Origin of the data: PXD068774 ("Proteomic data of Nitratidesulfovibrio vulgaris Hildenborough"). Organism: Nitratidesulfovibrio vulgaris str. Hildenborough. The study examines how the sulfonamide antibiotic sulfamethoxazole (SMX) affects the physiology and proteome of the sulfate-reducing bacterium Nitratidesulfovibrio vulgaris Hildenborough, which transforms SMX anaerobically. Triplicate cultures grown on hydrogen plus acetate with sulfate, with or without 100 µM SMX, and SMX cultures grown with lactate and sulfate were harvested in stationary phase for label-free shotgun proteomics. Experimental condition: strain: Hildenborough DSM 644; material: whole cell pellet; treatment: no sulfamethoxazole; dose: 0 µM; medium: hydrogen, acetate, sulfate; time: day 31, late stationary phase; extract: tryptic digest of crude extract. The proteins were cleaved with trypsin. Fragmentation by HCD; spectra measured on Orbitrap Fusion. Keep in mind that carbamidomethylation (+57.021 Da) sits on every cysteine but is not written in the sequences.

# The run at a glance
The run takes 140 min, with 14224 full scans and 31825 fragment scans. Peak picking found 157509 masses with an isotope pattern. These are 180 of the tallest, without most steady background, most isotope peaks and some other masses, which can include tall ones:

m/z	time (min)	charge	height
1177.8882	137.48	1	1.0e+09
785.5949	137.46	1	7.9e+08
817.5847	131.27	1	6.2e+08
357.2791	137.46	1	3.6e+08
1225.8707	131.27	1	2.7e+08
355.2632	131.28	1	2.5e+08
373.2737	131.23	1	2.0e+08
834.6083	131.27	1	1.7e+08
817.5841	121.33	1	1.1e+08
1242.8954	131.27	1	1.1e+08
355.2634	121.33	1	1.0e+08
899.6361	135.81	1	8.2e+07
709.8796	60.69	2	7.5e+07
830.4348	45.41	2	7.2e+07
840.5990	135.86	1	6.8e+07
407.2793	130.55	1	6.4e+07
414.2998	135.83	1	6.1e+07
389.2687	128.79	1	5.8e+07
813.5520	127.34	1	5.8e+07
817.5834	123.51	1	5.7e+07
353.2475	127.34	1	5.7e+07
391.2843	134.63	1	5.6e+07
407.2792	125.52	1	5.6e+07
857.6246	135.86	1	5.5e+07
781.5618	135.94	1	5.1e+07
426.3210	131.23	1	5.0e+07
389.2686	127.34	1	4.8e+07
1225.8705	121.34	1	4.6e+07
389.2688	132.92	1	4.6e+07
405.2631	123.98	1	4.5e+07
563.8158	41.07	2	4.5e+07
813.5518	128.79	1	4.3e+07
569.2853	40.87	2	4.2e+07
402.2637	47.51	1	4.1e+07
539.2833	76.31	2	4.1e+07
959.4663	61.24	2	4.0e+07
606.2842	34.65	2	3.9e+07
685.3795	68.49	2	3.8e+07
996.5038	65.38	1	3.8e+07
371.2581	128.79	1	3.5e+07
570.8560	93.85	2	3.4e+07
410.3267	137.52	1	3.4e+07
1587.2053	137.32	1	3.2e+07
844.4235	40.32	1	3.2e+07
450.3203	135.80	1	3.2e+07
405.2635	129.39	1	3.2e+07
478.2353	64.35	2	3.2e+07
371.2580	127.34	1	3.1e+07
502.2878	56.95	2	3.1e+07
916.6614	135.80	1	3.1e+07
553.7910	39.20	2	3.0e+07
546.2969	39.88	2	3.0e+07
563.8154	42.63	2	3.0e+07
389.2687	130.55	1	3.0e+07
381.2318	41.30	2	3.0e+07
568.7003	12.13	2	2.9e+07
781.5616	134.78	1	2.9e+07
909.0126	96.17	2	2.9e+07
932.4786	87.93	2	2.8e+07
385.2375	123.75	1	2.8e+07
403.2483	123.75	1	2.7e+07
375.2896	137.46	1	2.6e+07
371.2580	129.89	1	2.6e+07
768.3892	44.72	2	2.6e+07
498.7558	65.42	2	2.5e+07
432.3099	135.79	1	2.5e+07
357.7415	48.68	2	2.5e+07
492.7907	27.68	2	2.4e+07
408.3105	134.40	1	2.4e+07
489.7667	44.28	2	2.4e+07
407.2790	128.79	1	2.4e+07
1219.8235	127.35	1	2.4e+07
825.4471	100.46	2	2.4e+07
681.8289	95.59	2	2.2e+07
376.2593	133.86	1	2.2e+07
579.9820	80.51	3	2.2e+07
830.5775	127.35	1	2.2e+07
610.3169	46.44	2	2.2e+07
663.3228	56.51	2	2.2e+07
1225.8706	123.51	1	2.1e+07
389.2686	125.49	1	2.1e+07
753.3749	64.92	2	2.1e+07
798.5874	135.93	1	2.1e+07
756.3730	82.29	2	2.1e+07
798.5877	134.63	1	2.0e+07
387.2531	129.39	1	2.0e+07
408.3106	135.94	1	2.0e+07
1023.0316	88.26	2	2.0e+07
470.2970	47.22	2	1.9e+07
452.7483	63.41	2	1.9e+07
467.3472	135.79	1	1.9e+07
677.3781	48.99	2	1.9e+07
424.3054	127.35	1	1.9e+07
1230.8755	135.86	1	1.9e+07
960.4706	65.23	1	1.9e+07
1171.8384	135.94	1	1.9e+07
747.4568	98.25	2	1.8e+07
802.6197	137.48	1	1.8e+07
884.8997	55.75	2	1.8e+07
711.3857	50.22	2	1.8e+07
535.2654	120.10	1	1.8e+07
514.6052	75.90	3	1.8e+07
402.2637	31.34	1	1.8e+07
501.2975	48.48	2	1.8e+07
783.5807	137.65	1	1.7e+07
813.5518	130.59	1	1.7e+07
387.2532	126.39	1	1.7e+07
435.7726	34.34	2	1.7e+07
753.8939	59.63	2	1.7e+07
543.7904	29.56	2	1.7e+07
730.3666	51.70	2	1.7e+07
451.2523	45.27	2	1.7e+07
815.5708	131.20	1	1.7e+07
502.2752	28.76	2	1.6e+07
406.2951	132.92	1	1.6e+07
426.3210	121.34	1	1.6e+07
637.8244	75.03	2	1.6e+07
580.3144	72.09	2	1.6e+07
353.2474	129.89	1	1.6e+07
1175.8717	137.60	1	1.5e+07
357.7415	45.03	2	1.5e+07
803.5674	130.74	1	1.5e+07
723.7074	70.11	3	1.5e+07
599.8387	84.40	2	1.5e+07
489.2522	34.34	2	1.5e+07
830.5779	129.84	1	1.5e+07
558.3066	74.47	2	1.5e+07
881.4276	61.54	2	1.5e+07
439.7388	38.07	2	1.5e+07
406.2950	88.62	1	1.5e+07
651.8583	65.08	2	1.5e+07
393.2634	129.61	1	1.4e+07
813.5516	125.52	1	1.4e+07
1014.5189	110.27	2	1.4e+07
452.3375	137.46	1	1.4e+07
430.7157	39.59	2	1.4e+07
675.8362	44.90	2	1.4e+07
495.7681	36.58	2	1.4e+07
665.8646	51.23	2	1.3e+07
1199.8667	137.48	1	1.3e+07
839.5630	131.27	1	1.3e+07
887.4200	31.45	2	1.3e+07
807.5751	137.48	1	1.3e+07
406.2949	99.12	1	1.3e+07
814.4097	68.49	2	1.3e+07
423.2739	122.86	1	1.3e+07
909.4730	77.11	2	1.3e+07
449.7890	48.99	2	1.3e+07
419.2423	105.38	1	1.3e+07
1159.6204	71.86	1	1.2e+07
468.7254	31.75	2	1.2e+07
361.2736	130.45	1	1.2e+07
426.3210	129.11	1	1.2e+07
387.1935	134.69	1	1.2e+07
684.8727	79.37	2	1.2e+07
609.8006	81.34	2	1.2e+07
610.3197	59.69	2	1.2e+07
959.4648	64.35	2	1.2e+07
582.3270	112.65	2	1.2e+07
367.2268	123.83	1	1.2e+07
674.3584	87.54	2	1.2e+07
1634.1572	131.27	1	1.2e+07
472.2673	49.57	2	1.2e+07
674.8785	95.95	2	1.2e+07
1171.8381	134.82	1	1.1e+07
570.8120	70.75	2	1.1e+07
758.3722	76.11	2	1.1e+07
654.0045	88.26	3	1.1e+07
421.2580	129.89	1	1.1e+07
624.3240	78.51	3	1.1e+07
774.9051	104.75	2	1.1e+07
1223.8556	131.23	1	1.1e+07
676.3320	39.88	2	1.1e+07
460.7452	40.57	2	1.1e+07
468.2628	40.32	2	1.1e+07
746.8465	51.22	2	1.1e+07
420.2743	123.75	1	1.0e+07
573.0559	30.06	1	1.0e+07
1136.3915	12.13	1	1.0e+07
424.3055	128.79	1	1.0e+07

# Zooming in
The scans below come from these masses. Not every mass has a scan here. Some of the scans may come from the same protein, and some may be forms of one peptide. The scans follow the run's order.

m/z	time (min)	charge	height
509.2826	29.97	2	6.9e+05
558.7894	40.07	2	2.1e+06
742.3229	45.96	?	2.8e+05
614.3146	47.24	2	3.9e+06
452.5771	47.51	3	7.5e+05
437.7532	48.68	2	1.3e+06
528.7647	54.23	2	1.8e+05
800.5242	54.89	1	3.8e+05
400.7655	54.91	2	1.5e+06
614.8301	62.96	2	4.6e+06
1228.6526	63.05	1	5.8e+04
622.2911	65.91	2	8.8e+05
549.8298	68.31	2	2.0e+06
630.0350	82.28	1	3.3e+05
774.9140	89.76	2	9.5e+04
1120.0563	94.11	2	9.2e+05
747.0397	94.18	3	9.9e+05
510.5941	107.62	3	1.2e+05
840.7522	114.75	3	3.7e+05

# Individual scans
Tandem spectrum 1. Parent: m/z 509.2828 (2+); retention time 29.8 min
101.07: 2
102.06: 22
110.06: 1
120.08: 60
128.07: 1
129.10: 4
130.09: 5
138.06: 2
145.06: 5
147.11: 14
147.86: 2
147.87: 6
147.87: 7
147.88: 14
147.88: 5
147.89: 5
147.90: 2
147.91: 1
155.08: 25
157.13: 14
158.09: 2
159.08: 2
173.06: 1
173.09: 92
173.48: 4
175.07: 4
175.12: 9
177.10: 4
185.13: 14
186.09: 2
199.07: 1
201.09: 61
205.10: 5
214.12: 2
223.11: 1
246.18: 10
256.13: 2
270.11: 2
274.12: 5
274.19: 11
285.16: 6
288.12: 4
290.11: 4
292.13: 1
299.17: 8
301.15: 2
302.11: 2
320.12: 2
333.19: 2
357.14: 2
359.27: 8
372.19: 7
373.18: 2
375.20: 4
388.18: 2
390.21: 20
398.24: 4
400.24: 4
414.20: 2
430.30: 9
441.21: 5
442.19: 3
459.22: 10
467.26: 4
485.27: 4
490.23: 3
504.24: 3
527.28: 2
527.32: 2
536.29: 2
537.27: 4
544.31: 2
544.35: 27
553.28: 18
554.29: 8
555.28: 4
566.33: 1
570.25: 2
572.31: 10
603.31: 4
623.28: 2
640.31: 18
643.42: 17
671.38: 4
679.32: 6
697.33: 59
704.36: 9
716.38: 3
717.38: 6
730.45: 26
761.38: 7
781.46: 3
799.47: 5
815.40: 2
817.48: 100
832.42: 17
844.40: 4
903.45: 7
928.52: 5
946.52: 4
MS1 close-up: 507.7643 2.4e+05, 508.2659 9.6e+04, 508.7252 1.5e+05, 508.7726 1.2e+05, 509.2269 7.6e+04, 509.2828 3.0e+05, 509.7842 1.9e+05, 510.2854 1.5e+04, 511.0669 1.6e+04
Fragment matches: y1+ (147.11), y2+ (246.18), y3+ (359.27), y4+ (430.30), y5+ (544.35), y6+ (643.42), y7+ (730.45), y8+ (817.48), y9+ (946.52), b2+ (201.09), b3+ (288.12), y1-H2O+ (129.10), y1-NH3+ (130.09), y5-NH3+ (527.32), y8-H2O+ (799.47), y8-H2O++ (400.24), y9-H2O+ (928.52), b3-H2O+ (270.11), b4-H2O+ (357.14), b6-H2O+ (570.25), a2+ (173.09), internal-AL-CO (157.13), internal-NA-CO (158.09), internal-SS (175.07), internal-AL (185.13), internal-NA (186.09), internal-VN (214.12), internal-VNA (285.16), internal-NAL (299.17), internal-SVN (301.15), internal-SVNA (372.19), internal-SSVN (388.18), internal-VNAL (398.24), imm. E (102.06)
Assignment: AESSVNALVK
How sure: confident
Not ruled out: none
Source protein: PBS lyase HEAT domain protein repeat-containing protein (DVU_2077, Q72AC0)

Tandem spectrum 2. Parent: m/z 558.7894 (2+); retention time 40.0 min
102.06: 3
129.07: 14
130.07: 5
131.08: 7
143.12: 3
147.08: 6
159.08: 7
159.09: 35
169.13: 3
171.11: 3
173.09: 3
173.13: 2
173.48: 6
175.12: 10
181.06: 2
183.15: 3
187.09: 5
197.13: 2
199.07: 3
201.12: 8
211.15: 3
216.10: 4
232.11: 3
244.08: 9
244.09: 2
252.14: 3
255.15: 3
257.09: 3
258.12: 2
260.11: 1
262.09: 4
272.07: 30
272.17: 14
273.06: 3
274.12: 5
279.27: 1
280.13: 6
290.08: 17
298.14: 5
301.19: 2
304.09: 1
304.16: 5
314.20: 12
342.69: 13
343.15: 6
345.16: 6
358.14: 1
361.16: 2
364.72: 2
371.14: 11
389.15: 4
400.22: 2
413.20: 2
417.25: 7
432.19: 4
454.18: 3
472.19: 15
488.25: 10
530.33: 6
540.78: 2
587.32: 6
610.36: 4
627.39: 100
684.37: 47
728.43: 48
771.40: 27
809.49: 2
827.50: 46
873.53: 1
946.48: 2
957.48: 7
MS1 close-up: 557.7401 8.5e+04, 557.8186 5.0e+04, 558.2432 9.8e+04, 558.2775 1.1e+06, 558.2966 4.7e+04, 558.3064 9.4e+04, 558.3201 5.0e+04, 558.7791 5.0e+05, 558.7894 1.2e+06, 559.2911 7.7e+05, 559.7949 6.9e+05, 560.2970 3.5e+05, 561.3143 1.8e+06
Fragment matches: y1+ (175.12), y2+ (304.16), y3+ (417.25), y4+ (530.33), y5+ (627.39), y5++ (314.20), y6+ (728.43), y6++ (364.72), y7+ (827.50), b2+ (290.08), b3+ (389.15), y3-NH3+ (400.22), y5-NH3+ (610.36), y7-H2O+ (809.49), b2-H2O+ (272.07), b3-H2O+ (371.14), b4-H2O+ (472.19), a1+ (102.06), a2+ (262.09), a3+ (361.16), internal-VT-CO (173.13), internal-PL-CO (183.15), internal-VT (201.12), internal-PL (211.15), internal-CV-CO (232.11), internal-CV (260.11)
Assignment: ECVTPLIER
How sure: confident
Not ruled out: none
Source protein: PBS lyase HEAT domain protein repeat-containing protein (DVU_2077, Q72AC0)
Likely also present: SAWSPVSEPR/2 at m/z 558.28, with b2+ (159.08), y2+ (272.17), b3+ (345.16), b4+ (432.19), y4+ (488.25), y5+ (587.32), y6+ (684.37), y7+ (771.40), y8+ (957.48)

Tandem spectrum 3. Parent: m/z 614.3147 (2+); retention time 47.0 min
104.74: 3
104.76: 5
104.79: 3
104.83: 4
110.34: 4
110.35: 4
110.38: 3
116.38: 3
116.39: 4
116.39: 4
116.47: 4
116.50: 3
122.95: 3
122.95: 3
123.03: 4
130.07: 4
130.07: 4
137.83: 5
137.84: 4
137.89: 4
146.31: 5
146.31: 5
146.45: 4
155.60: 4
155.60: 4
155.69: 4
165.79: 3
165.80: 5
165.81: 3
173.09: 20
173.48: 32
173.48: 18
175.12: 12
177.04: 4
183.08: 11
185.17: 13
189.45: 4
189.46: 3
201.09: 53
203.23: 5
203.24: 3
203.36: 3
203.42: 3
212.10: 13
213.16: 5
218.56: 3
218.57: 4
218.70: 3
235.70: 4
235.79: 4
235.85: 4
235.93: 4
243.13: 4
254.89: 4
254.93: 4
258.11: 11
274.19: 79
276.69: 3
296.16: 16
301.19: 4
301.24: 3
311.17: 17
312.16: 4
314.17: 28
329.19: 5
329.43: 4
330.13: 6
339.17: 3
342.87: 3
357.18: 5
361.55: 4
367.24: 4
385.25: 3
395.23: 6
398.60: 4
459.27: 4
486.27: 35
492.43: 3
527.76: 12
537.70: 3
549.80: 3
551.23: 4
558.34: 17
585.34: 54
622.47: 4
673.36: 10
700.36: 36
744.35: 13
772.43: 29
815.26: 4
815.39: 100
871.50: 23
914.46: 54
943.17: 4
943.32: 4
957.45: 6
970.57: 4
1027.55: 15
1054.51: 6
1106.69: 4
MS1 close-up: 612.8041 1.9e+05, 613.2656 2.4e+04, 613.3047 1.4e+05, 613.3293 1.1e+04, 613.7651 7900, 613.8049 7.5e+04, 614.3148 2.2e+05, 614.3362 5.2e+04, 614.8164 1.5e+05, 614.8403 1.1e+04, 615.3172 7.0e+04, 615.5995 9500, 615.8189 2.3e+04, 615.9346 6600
Fragment matches: y1+ (175.12), y2+ (274.19), y4+ (486.27), y5+ (585.34), y6+ (700.36), y7+ (815.39), y8+ (914.46), y9+ (1027.55), y10++ (549.80), b2+ (201.09), b3+ (314.17), b2-H2O+ (183.08), b3-H2O+ (296.16), b4-H2O+ (395.23), a2+ (173.09), internal-LV-CO (185.17), internal-LV (213.16), internal-DVP (312.16), internal-VDD (330.13)
Assignment: EALVDDVPDVR
How sure: confident
Not ruled out: none
Source protein: PBS lyase HEAT domain protein repeat-containing protein (DVU_2077, Q72AC0)

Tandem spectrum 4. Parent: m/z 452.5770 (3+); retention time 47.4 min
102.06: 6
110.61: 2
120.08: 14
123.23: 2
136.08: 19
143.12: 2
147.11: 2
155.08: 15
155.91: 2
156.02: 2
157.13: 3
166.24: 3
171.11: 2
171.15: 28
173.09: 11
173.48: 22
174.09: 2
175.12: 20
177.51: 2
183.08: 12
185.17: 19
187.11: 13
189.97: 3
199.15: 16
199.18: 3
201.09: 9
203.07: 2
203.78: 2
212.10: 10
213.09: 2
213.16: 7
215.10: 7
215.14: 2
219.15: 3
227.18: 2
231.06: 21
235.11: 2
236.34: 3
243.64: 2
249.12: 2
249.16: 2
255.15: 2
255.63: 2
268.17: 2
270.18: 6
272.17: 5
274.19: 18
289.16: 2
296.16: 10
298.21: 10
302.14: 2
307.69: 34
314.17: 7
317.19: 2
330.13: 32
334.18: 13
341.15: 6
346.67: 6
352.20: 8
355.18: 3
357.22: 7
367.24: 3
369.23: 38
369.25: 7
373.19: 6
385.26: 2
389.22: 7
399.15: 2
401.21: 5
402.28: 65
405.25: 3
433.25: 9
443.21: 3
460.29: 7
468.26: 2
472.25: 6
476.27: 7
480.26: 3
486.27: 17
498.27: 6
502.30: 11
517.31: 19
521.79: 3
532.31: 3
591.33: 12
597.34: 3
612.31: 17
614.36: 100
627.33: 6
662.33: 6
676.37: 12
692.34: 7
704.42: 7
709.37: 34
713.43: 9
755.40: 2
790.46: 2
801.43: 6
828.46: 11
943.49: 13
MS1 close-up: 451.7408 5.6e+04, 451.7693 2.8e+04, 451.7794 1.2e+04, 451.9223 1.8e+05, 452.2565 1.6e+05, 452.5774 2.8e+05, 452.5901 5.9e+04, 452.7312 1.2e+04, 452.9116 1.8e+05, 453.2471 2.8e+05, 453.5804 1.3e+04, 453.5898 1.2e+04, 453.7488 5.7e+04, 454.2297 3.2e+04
Relative to scan 3, this peptide measures about 128.09 Da heavier. Shared peaks include scan 3's b2+ and b3+. Shifted by that mass: scan 3's y2+ to 402.28 (y3+ here), y4+ to 614.36 (y5+ here), y5+ to 713.43 (y6+ here), y6+ to 828.46 (y7+ here), y7+ to 943.49 (y8+ here).
Fragment matches: y1+ (147.11), y3+ (402.28), y4+ (517.31), y5+ (614.36), y5++ (307.69), y6+ (713.43), y6++ (357.22), y7+ (828.46), y8+ (943.49), y8++ (472.25), y9++ (521.79), b2+ (201.09), b3+ (314.17), y3-NH3+ (385.26), y5-NH3+ (597.34), b2-H2O+ (183.08), b3-H2O+ (296.16), a1+ (102.06), a2+ (173.09), internal-VDD (330.13), internal-LVDD (443.21), internal-PDVR (468.26)
Assignment: EALVDDVPDVRK
How sure: confident
Not ruled out: none
Source protein: PBS lyase HEAT domain protein repeat-containing protein (DVU_2077, Q72AC0)

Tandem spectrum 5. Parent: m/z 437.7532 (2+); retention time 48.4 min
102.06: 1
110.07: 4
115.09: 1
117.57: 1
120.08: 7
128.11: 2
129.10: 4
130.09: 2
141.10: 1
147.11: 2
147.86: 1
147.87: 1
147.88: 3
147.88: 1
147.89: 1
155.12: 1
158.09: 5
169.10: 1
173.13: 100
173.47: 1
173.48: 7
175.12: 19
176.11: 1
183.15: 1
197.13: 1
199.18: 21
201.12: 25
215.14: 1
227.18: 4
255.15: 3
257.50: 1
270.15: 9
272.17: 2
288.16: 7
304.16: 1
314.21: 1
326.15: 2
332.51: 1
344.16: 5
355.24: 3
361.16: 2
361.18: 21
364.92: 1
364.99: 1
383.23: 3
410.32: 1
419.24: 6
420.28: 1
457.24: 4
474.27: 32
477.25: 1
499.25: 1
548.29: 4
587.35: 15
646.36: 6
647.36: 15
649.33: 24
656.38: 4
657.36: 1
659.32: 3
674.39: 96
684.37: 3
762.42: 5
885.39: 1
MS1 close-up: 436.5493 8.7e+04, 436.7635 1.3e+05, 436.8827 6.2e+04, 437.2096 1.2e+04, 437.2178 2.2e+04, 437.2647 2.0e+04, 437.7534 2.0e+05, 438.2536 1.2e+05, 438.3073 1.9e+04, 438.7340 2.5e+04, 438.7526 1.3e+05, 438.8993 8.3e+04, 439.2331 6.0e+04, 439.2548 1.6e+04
Fragment matches: y1+ (175.12), y2+ (304.16), y3+ (361.18), y4+ (474.27), y5+ (587.35), y6+ (674.39), b2+ (201.12), b3+ (288.16), y1-NH3+ (158.09), y3-NH3+ (344.16), y4-NH3+ (457.24), y6-H2O+ (656.38), y6-NH3+ (657.36), b3-H2O+ (270.15), b4-H2O+ (383.23), a2+ (173.13), internal-LL-CO (199.18), internal-LL (227.18), internal-LSL (314.21), imm. E (102.06)
Assignment: SLSLLGER
How sure: confident
Not ruled out: none
Source protein: PBS lyase HEAT domain protein repeat-containing protein (DVU_2077, Q72AC0)

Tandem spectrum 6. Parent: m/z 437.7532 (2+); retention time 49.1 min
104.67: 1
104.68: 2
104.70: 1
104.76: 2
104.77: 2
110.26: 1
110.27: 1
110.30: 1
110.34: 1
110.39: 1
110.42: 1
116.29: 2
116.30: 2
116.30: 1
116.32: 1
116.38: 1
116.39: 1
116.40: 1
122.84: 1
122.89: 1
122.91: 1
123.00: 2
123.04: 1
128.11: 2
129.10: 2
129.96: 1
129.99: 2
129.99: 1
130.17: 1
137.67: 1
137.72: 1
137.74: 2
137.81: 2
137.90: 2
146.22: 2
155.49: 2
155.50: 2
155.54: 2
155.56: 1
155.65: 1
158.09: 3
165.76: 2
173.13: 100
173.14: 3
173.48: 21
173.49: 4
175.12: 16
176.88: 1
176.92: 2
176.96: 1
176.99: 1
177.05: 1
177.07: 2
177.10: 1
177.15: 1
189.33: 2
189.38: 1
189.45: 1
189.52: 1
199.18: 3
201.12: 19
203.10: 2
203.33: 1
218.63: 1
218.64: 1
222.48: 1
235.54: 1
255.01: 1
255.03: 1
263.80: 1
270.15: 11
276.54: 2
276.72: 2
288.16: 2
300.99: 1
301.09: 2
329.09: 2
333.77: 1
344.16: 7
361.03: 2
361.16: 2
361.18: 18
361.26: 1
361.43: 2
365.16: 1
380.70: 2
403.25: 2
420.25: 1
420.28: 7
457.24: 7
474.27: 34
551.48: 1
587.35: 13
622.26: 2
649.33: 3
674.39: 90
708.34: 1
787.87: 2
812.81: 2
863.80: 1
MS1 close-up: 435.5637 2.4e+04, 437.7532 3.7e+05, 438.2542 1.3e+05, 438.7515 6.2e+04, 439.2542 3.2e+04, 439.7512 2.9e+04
The same precursor as scan 5. Shared peaks include scan 5's b2+, b3+, y1+, y3+, y4+, y5+ and y6+.
Fragment matches: y1+ (175.12), y3+ (361.18), y4+ (474.27), y5+ (587.35), y6+ (674.39), b2+ (201.12), b3+ (288.16), y1-NH3+ (158.09), y3-NH3+ (344.16), y4-NH3+ (457.24), b3-H2O+ (270.15), a2+ (173.13)
Assignment: SLSLLGER
How sure: confident
Not ruled out: none
Source protein: PBS lyase HEAT domain protein repeat-containing protein (DVU_2077, Q72AC0)

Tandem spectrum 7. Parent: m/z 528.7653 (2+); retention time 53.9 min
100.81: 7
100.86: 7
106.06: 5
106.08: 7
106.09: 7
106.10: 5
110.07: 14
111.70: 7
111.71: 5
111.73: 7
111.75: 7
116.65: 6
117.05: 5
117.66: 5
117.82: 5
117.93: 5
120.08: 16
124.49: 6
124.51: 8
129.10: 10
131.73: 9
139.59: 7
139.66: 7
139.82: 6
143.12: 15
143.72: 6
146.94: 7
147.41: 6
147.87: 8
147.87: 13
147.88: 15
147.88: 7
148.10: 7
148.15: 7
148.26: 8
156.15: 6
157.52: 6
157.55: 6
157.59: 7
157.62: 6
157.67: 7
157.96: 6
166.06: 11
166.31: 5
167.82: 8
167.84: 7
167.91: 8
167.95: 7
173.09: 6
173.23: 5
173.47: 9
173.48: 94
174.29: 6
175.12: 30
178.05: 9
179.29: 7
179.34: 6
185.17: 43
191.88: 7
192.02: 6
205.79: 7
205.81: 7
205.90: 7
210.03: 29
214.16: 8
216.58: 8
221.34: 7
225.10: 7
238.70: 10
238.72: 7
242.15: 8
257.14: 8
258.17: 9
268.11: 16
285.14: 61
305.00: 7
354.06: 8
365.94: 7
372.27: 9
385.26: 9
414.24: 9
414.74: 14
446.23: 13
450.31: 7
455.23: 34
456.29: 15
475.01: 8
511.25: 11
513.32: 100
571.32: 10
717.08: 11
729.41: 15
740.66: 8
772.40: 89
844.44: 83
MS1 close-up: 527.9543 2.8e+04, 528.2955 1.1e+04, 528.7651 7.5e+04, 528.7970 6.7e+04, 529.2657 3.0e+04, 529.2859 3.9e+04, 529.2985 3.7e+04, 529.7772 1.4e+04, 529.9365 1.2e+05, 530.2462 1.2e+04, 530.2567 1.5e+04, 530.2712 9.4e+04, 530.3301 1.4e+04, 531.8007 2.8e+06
Fragment matches: y1+ (175.12), y4+ (513.32), y7+ (772.40), y8++ (455.23), b2+ (285.14), y8-H2O++ (446.23), a2+ (257.14), imm. H (110.07), imm. F (120.08)
Assignment: FHSGDPLQR
How sure: tentative
Not ruled out: none
Source protein: PBS lyase HEAT domain protein repeat-containing protein (DVU_2077, Q72AC0), if the peptide is right
Likely also present: LVDCLAPLR/2 at m/z 528.80, with y3+ (385.26), y4+ (456.29), y6+ (729.41), y7+ (844.44)

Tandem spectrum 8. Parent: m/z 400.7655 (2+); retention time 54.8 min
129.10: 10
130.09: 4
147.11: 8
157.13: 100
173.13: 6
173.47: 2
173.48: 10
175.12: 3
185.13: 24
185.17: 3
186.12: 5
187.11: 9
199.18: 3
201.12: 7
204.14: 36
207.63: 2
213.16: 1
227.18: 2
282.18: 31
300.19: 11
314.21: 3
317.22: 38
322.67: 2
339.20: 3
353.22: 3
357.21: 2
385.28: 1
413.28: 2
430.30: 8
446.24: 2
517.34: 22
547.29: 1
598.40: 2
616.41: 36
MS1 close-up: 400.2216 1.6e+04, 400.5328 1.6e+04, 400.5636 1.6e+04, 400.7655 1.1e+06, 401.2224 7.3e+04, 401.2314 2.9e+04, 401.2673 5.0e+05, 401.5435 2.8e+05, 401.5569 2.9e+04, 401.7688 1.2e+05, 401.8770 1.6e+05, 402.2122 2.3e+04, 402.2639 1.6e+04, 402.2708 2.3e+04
Fragment matches: y1+ (147.11), y2+ (204.14), y3+ (317.22), y4+ (430.30), y5+ (517.34), y6+ (616.41), b2+ (185.13), y1-H2O+ (129.10), y1-NH3+ (130.09), y2-H2O+ (186.12), y2-NH3+ (187.11), y3-NH3+ (300.19), y4-NH3+ (413.28), y6-H2O+ (598.40), b4-H2O+ (353.22), a2+ (157.13), internal-SI-CO (173.13), internal-IV-CO (185.17), internal-IL-CO (199.18), internal-SI (201.12), internal-IV (213.16), internal-IL (227.18), internal-SIL (314.21)
Assignment: AIVSILGK
How sure: confident
Not ruled out: none
Source protein: PBS lyase HEAT domain protein repeat-containing protein (DVU_2077, Q72AC0)

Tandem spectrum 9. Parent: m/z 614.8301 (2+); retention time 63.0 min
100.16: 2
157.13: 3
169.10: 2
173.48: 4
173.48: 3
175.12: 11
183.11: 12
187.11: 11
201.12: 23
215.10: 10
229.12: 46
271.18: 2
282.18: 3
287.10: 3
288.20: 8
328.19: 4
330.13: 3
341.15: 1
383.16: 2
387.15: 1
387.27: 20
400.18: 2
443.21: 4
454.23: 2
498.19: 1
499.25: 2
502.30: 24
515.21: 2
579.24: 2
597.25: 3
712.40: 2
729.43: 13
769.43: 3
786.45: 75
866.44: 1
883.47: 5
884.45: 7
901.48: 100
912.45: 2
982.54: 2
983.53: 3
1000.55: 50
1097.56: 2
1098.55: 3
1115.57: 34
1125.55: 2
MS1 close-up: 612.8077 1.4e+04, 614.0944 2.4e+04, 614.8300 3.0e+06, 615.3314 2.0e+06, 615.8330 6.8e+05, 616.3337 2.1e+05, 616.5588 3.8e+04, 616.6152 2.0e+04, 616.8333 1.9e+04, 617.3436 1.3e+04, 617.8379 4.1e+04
Fragment matches: y1+ (175.12), y2+ (288.20), y3+ (387.27), y4+ (502.30), y6+ (729.43), y7+ (786.45), y8+ (901.48), y9+ (1000.55), y10+ (1115.57), b2+ (229.12), b3+ (328.19), b4+ (443.21), y2-NH3+ (271.18), y6-NH3+ (712.40), y7-NH3+ (769.43), y8-H2O+ (883.47), y8-NH3+ (884.45), y9-H2O+ (982.54), y9-NH3+ (983.53), y10-H2O+ (1097.56), y10-NH3+ (1098.55), b6-NH3+ (597.25), a2+ (201.12), internal-DV-CO (187.11), internal-DV (215.10), internal-DGN (287.10), internal-DVD (330.13), internal-DVDG (387.15), internal-DGNL (400.18)
Assignment: LDVDGNLDVLR
How sure: confident
Not ruled out: none
Source protein: PBS lyase HEAT domain protein repeat-containing protein (DVU_2077, Q72AC0)

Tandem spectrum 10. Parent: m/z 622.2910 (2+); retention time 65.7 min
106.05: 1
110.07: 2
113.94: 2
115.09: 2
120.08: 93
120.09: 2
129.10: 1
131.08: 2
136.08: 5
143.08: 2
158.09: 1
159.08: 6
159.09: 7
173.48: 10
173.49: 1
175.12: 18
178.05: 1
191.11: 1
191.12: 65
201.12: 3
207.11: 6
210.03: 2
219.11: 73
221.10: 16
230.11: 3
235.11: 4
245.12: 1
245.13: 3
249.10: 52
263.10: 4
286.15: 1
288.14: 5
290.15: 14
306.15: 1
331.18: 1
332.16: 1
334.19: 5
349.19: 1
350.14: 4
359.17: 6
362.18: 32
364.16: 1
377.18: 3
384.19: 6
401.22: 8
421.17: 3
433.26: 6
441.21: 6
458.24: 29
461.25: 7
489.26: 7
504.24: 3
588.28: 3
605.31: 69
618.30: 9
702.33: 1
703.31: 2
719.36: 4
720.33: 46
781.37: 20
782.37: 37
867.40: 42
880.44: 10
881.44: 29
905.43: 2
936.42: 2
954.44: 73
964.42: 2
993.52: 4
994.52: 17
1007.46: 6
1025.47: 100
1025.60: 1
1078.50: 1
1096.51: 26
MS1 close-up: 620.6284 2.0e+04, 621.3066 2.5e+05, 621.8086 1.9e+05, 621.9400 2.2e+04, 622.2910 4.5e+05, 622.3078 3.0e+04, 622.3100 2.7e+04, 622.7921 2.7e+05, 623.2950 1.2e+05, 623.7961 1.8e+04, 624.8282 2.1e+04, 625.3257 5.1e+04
Fragment matches: y1+ (175.12), y3+ (401.22), y4+ (458.24), y5+ (605.31), y6+ (720.33), y7+ (867.40), y8+ (954.44), y9+ (1025.47), y10+ (1096.51), b2+ (219.11), b3+ (290.15), b4+ (377.18), y1-NH3+ (158.09), y2-H2O+ (286.15), y3-NH3+ (384.19), y4-NH3+ (441.21), y5-NH3+ (588.28), y6-H2O+ (702.33), y6-NH3+ (703.31), y8-H2O+ (936.42), y9-H2O+ (1007.46), y9-H2O++ (504.24), y10-H2O+ (1078.50), b4-H2O+ (359.17), a2+ (191.12), a4+ (349.19), internal-AA-CO (115.09), internal-AS-CO (131.08), internal-AA (143.08), internal-AS (159.08), internal-SF-CO (207.11), internal-AAS (230.11), internal-SF (235.11), internal-FD (263.10), internal-ASF-H2O (288.14), internal-ASF (306.15), internal-SFD (350.14), internal-ASFD (421.17), imm. F (120.08)
Assignment: FAASFDFGPER
How sure: confident
Not ruled out: none
Source protein: YkgJ family cysteine cluster protein (DVU_3274, Q725Z9)

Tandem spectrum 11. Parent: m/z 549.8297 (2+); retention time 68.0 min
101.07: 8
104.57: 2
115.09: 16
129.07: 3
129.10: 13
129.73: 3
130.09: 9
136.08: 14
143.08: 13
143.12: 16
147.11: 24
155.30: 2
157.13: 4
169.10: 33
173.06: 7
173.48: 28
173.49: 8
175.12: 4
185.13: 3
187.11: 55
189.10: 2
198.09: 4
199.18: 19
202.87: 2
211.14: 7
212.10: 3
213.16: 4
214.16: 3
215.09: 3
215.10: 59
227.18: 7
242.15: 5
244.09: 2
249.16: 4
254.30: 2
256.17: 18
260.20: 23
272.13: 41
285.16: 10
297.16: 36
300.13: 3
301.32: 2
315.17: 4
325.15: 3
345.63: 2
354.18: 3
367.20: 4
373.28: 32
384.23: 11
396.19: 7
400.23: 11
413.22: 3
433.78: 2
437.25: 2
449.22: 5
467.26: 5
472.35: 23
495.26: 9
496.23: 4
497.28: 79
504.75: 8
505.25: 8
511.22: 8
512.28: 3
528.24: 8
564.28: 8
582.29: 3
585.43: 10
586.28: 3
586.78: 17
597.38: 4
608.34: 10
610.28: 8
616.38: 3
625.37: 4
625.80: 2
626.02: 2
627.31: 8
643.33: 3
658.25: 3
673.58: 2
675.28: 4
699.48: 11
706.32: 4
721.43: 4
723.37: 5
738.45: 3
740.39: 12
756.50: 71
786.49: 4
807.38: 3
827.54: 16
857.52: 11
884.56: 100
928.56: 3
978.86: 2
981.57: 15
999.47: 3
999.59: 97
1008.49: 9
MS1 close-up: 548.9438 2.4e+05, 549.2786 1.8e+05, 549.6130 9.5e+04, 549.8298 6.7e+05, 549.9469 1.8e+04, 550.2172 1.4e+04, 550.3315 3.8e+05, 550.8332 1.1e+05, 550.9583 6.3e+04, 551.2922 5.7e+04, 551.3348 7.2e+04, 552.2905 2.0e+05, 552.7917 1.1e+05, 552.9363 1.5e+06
Fragment matches: y1+ (147.11), y2+ (260.20), y3+ (373.28), y4+ (472.35), y5+ (585.43), y6+ (699.48), y7+ (756.50), y8+ (827.54), y9+ (884.56), y10+ (999.59), b2+ (215.10), b3+ (272.13), b7+ (627.31), y1-H2O+ (129.10), y1-NH3+ (130.09), y10-H2O+ (981.57), b4-H2O+ (325.15), b7-NH3+ (610.28), a2+ (187.11), internal-GA-CO (101.07), internal-GA (129.07), internal-DG (173.06), internal-LL-CO (199.18), internal-LV (213.16), internal-LL (227.18), internal-DGA (244.09), internal-GNL (285.16), internal-GAGN (300.13), internal-GNLV (384.23)
Assignment: VDGAGNLVLLK
How sure: confident
Not ruled out: none
Source protein: PBS lyase HEAT domain protein repeat-containing protein (DVU_2077, Q72AC0)

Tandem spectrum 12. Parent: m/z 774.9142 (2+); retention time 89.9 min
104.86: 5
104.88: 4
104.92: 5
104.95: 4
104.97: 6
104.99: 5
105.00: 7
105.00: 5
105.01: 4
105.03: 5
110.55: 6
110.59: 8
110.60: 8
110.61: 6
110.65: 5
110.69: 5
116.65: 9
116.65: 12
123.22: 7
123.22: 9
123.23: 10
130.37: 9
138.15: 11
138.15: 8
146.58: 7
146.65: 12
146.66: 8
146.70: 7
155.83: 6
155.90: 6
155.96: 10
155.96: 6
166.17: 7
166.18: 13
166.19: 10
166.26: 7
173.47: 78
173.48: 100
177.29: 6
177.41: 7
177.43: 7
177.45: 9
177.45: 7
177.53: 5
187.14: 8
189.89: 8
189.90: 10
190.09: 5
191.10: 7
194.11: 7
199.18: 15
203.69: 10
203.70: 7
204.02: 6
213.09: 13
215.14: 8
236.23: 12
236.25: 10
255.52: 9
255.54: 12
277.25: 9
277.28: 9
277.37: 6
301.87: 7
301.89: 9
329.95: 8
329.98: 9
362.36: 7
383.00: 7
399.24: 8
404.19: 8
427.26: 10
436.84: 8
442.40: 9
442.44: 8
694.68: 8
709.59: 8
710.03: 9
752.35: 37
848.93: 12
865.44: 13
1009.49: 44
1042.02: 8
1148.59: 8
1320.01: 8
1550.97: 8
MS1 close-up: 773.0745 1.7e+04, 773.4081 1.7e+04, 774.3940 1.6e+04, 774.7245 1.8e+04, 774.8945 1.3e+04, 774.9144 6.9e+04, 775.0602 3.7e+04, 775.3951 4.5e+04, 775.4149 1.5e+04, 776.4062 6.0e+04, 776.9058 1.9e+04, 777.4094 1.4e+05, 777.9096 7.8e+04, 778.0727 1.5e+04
Fragment matches: y7+ (752.35), y8+ (865.44), y10+ (1009.49), b4+ (427.26), a2+ (199.18)
Assignment: IIEALGSIGGNMAFR
How sure: fairly confident
Not ruled out: none
Source protein: PBS lyase HEAT domain protein repeat-containing protein (DVU_2077, Q72AC0)

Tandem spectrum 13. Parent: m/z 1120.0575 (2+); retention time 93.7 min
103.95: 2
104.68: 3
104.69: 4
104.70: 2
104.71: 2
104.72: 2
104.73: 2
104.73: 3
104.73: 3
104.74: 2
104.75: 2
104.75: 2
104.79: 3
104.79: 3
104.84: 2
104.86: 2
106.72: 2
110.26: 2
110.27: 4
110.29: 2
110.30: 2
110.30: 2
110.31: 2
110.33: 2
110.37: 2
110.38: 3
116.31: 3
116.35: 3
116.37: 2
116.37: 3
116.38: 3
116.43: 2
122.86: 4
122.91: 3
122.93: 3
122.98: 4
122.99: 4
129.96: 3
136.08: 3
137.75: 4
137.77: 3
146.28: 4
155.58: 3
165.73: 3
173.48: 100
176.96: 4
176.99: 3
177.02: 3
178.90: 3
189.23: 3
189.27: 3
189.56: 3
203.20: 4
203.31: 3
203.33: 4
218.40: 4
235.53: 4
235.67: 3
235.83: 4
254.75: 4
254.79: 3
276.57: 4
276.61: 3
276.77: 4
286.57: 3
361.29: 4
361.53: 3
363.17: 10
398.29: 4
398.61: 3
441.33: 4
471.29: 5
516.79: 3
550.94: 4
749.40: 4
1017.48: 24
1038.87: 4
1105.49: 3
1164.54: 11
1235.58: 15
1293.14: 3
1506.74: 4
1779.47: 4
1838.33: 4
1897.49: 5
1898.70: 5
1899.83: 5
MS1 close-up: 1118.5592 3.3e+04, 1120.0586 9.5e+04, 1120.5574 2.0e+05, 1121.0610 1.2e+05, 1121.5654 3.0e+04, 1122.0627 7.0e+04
Fragment matches: y9+ (1017.48), y10+ (1164.54), y11+ (1235.58), y14+ (1506.74), b3+ (363.17), imm. Y (136.08)
Assignment: YQAAVSLGTLAFPEAADCLNK
How sure: fairly confident
Not ruled out: none
Source protein: PBS lyase HEAT domain protein repeat-containing protein (DVU_2077, Q72AC0)

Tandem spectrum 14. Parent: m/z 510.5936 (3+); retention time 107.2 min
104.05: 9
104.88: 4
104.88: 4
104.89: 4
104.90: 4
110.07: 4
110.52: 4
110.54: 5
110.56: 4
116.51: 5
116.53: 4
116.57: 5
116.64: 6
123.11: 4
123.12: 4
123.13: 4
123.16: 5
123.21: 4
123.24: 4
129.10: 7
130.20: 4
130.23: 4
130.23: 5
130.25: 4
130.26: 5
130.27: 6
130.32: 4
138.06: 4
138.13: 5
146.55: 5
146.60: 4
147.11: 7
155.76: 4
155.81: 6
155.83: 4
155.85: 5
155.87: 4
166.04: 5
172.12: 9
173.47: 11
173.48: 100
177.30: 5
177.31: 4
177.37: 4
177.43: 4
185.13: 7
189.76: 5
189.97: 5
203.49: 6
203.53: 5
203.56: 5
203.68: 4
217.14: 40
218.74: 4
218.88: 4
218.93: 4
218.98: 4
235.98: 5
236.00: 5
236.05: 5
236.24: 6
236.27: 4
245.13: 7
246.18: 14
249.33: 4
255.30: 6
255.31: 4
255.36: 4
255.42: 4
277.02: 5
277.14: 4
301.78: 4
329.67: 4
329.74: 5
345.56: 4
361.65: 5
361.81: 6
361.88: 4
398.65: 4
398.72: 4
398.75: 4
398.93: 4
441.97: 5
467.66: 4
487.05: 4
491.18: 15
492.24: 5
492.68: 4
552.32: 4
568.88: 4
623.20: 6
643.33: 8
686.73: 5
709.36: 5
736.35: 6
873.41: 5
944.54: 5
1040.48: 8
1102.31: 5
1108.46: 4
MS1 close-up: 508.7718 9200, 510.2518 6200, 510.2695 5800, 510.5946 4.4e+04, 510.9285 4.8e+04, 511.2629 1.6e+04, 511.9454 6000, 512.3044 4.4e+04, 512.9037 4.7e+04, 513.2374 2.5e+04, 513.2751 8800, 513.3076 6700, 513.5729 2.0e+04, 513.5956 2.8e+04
Fragment matches: y1+ (147.11), y2+ (246.18), y6+ (736.35), y7+ (873.41), y11++ (643.33), b2+ (245.13), y1-H2O+ (129.10), a2+ (217.14), imm. M (104.05), imm. H (110.07)
Assignment: MLALLDHPYDDVK
How sure: fairly confident
Not ruled out: none
Source protein: PBS lyase HEAT domain protein repeat-containing protein (DVU_2077, Q72AC0)

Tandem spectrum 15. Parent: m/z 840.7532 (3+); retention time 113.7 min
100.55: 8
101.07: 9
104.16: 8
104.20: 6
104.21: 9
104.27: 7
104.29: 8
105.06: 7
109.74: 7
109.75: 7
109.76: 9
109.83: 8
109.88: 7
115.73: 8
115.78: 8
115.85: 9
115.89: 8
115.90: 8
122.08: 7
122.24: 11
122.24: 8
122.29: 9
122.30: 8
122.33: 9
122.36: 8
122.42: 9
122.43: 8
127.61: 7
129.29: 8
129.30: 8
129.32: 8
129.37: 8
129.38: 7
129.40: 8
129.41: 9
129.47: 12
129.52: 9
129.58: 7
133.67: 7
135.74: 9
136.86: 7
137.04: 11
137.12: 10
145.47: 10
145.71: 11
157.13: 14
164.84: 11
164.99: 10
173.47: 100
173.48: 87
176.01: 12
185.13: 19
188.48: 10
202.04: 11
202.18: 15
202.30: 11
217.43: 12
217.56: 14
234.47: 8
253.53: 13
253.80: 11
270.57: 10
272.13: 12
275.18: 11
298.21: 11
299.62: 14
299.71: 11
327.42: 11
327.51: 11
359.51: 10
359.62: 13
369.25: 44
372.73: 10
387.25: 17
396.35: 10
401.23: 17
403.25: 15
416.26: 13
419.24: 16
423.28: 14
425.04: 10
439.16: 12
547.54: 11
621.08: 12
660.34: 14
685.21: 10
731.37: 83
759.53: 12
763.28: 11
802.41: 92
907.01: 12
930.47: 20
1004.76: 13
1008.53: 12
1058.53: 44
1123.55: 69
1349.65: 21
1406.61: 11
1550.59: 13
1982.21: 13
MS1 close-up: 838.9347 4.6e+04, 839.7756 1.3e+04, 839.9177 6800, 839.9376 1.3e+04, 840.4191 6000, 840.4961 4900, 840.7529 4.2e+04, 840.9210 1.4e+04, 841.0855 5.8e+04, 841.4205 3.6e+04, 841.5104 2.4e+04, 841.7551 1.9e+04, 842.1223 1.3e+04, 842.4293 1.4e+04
Fragment matches: y4+ (416.26), y6+ (660.34), y7+ (731.37), y8+ (802.41), y9+ (930.47), y10+ (1058.53), b2+ (185.13), b3+ (298.21), b4+ (369.25), b9+ (1008.53), b10+ (1123.55), b12+ (1349.65), a2+ (157.13), internal-AAE (272.13), imm. Q (101.07)
Assignment: ALLALMEHEDPEIQQAAEDAVAR
How sure: confident
Not ruled out: none
Source protein: PBS lyase HEAT domain protein repeat-containing protein (DVU_2077, Q72AC0)

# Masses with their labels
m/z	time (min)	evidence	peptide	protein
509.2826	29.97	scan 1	AESSVNALVK	PBS lyase HEAT domain protein repeat-containing protein (Q72AC0)
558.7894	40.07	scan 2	ECVTPLIER	PBS lyase HEAT domain protein repeat-containing protein (Q72AC0)
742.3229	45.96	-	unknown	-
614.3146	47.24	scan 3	EALVDDVPDVR	PBS lyase HEAT domain protein repeat-containing protein (Q72AC0)
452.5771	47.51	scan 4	EALVDDVPDVRK	PBS lyase HEAT domain protein repeat-containing protein (Q72AC0)
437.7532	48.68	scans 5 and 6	SLSLLGER	PBS lyase HEAT domain protein repeat-containing protein (Q72AC0)
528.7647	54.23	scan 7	FHSGDPLQR (uncertain)	PBS lyase HEAT domain protein repeat-containing protein (Q72AC0), if the peptide is right
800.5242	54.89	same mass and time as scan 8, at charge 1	AIVSILGK	PBS lyase HEAT domain protein repeat-containing protein (Q72AC0)
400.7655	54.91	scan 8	AIVSILGK	PBS lyase HEAT domain protein repeat-containing protein (Q72AC0)
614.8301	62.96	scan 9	LDVDGNLDVLR	PBS lyase HEAT domain protein repeat-containing protein (Q72AC0)
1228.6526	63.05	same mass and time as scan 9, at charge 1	LDVDGNLDVLR	PBS lyase HEAT domain protein repeat-containing protein (Q72AC0)
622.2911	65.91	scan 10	FAASFDFGPER	YkgJ family cysteine cluster protein (Q725Z9)
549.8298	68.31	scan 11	VDGAGNLVLLK	PBS lyase HEAT domain protein repeat-containing protein (Q72AC0)
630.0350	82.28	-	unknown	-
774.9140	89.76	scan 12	IIEALGSIGGNMAFR	PBS lyase HEAT domain protein repeat-containing protein (Q72AC0)
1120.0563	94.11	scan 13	YQAAVSLGTLAFPEAADCLNK	PBS lyase HEAT domain protein repeat-containing protein (Q72AC0)
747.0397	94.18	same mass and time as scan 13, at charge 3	YQAAVSLGTLAFPEAADCLNK	PBS lyase HEAT domain protein repeat-containing protein (Q72AC0)
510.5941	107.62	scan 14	MLALLDHPYDDVK	PBS lyase HEAT domain protein repeat-containing protein (Q72AC0)
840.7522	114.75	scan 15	ALLALMEHEDPEIQQAAEDAVAR	PBS lyase HEAT domain protein repeat-containing protein (Q72AC0)

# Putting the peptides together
- Scans 1, 2, 3, 4, 5, 6, 8, 9, 11, 12, 13, 14 and 15: 12 peptides of PBS lyase HEAT domain protein repeat-containing protein (DVU_2077, Q72AC0). These scans cover residues 144-164, 185-194, 241-248, 250-257, 424-436, 477-499 and 576-633 of its 642 residues. Scan 7 may belong here too.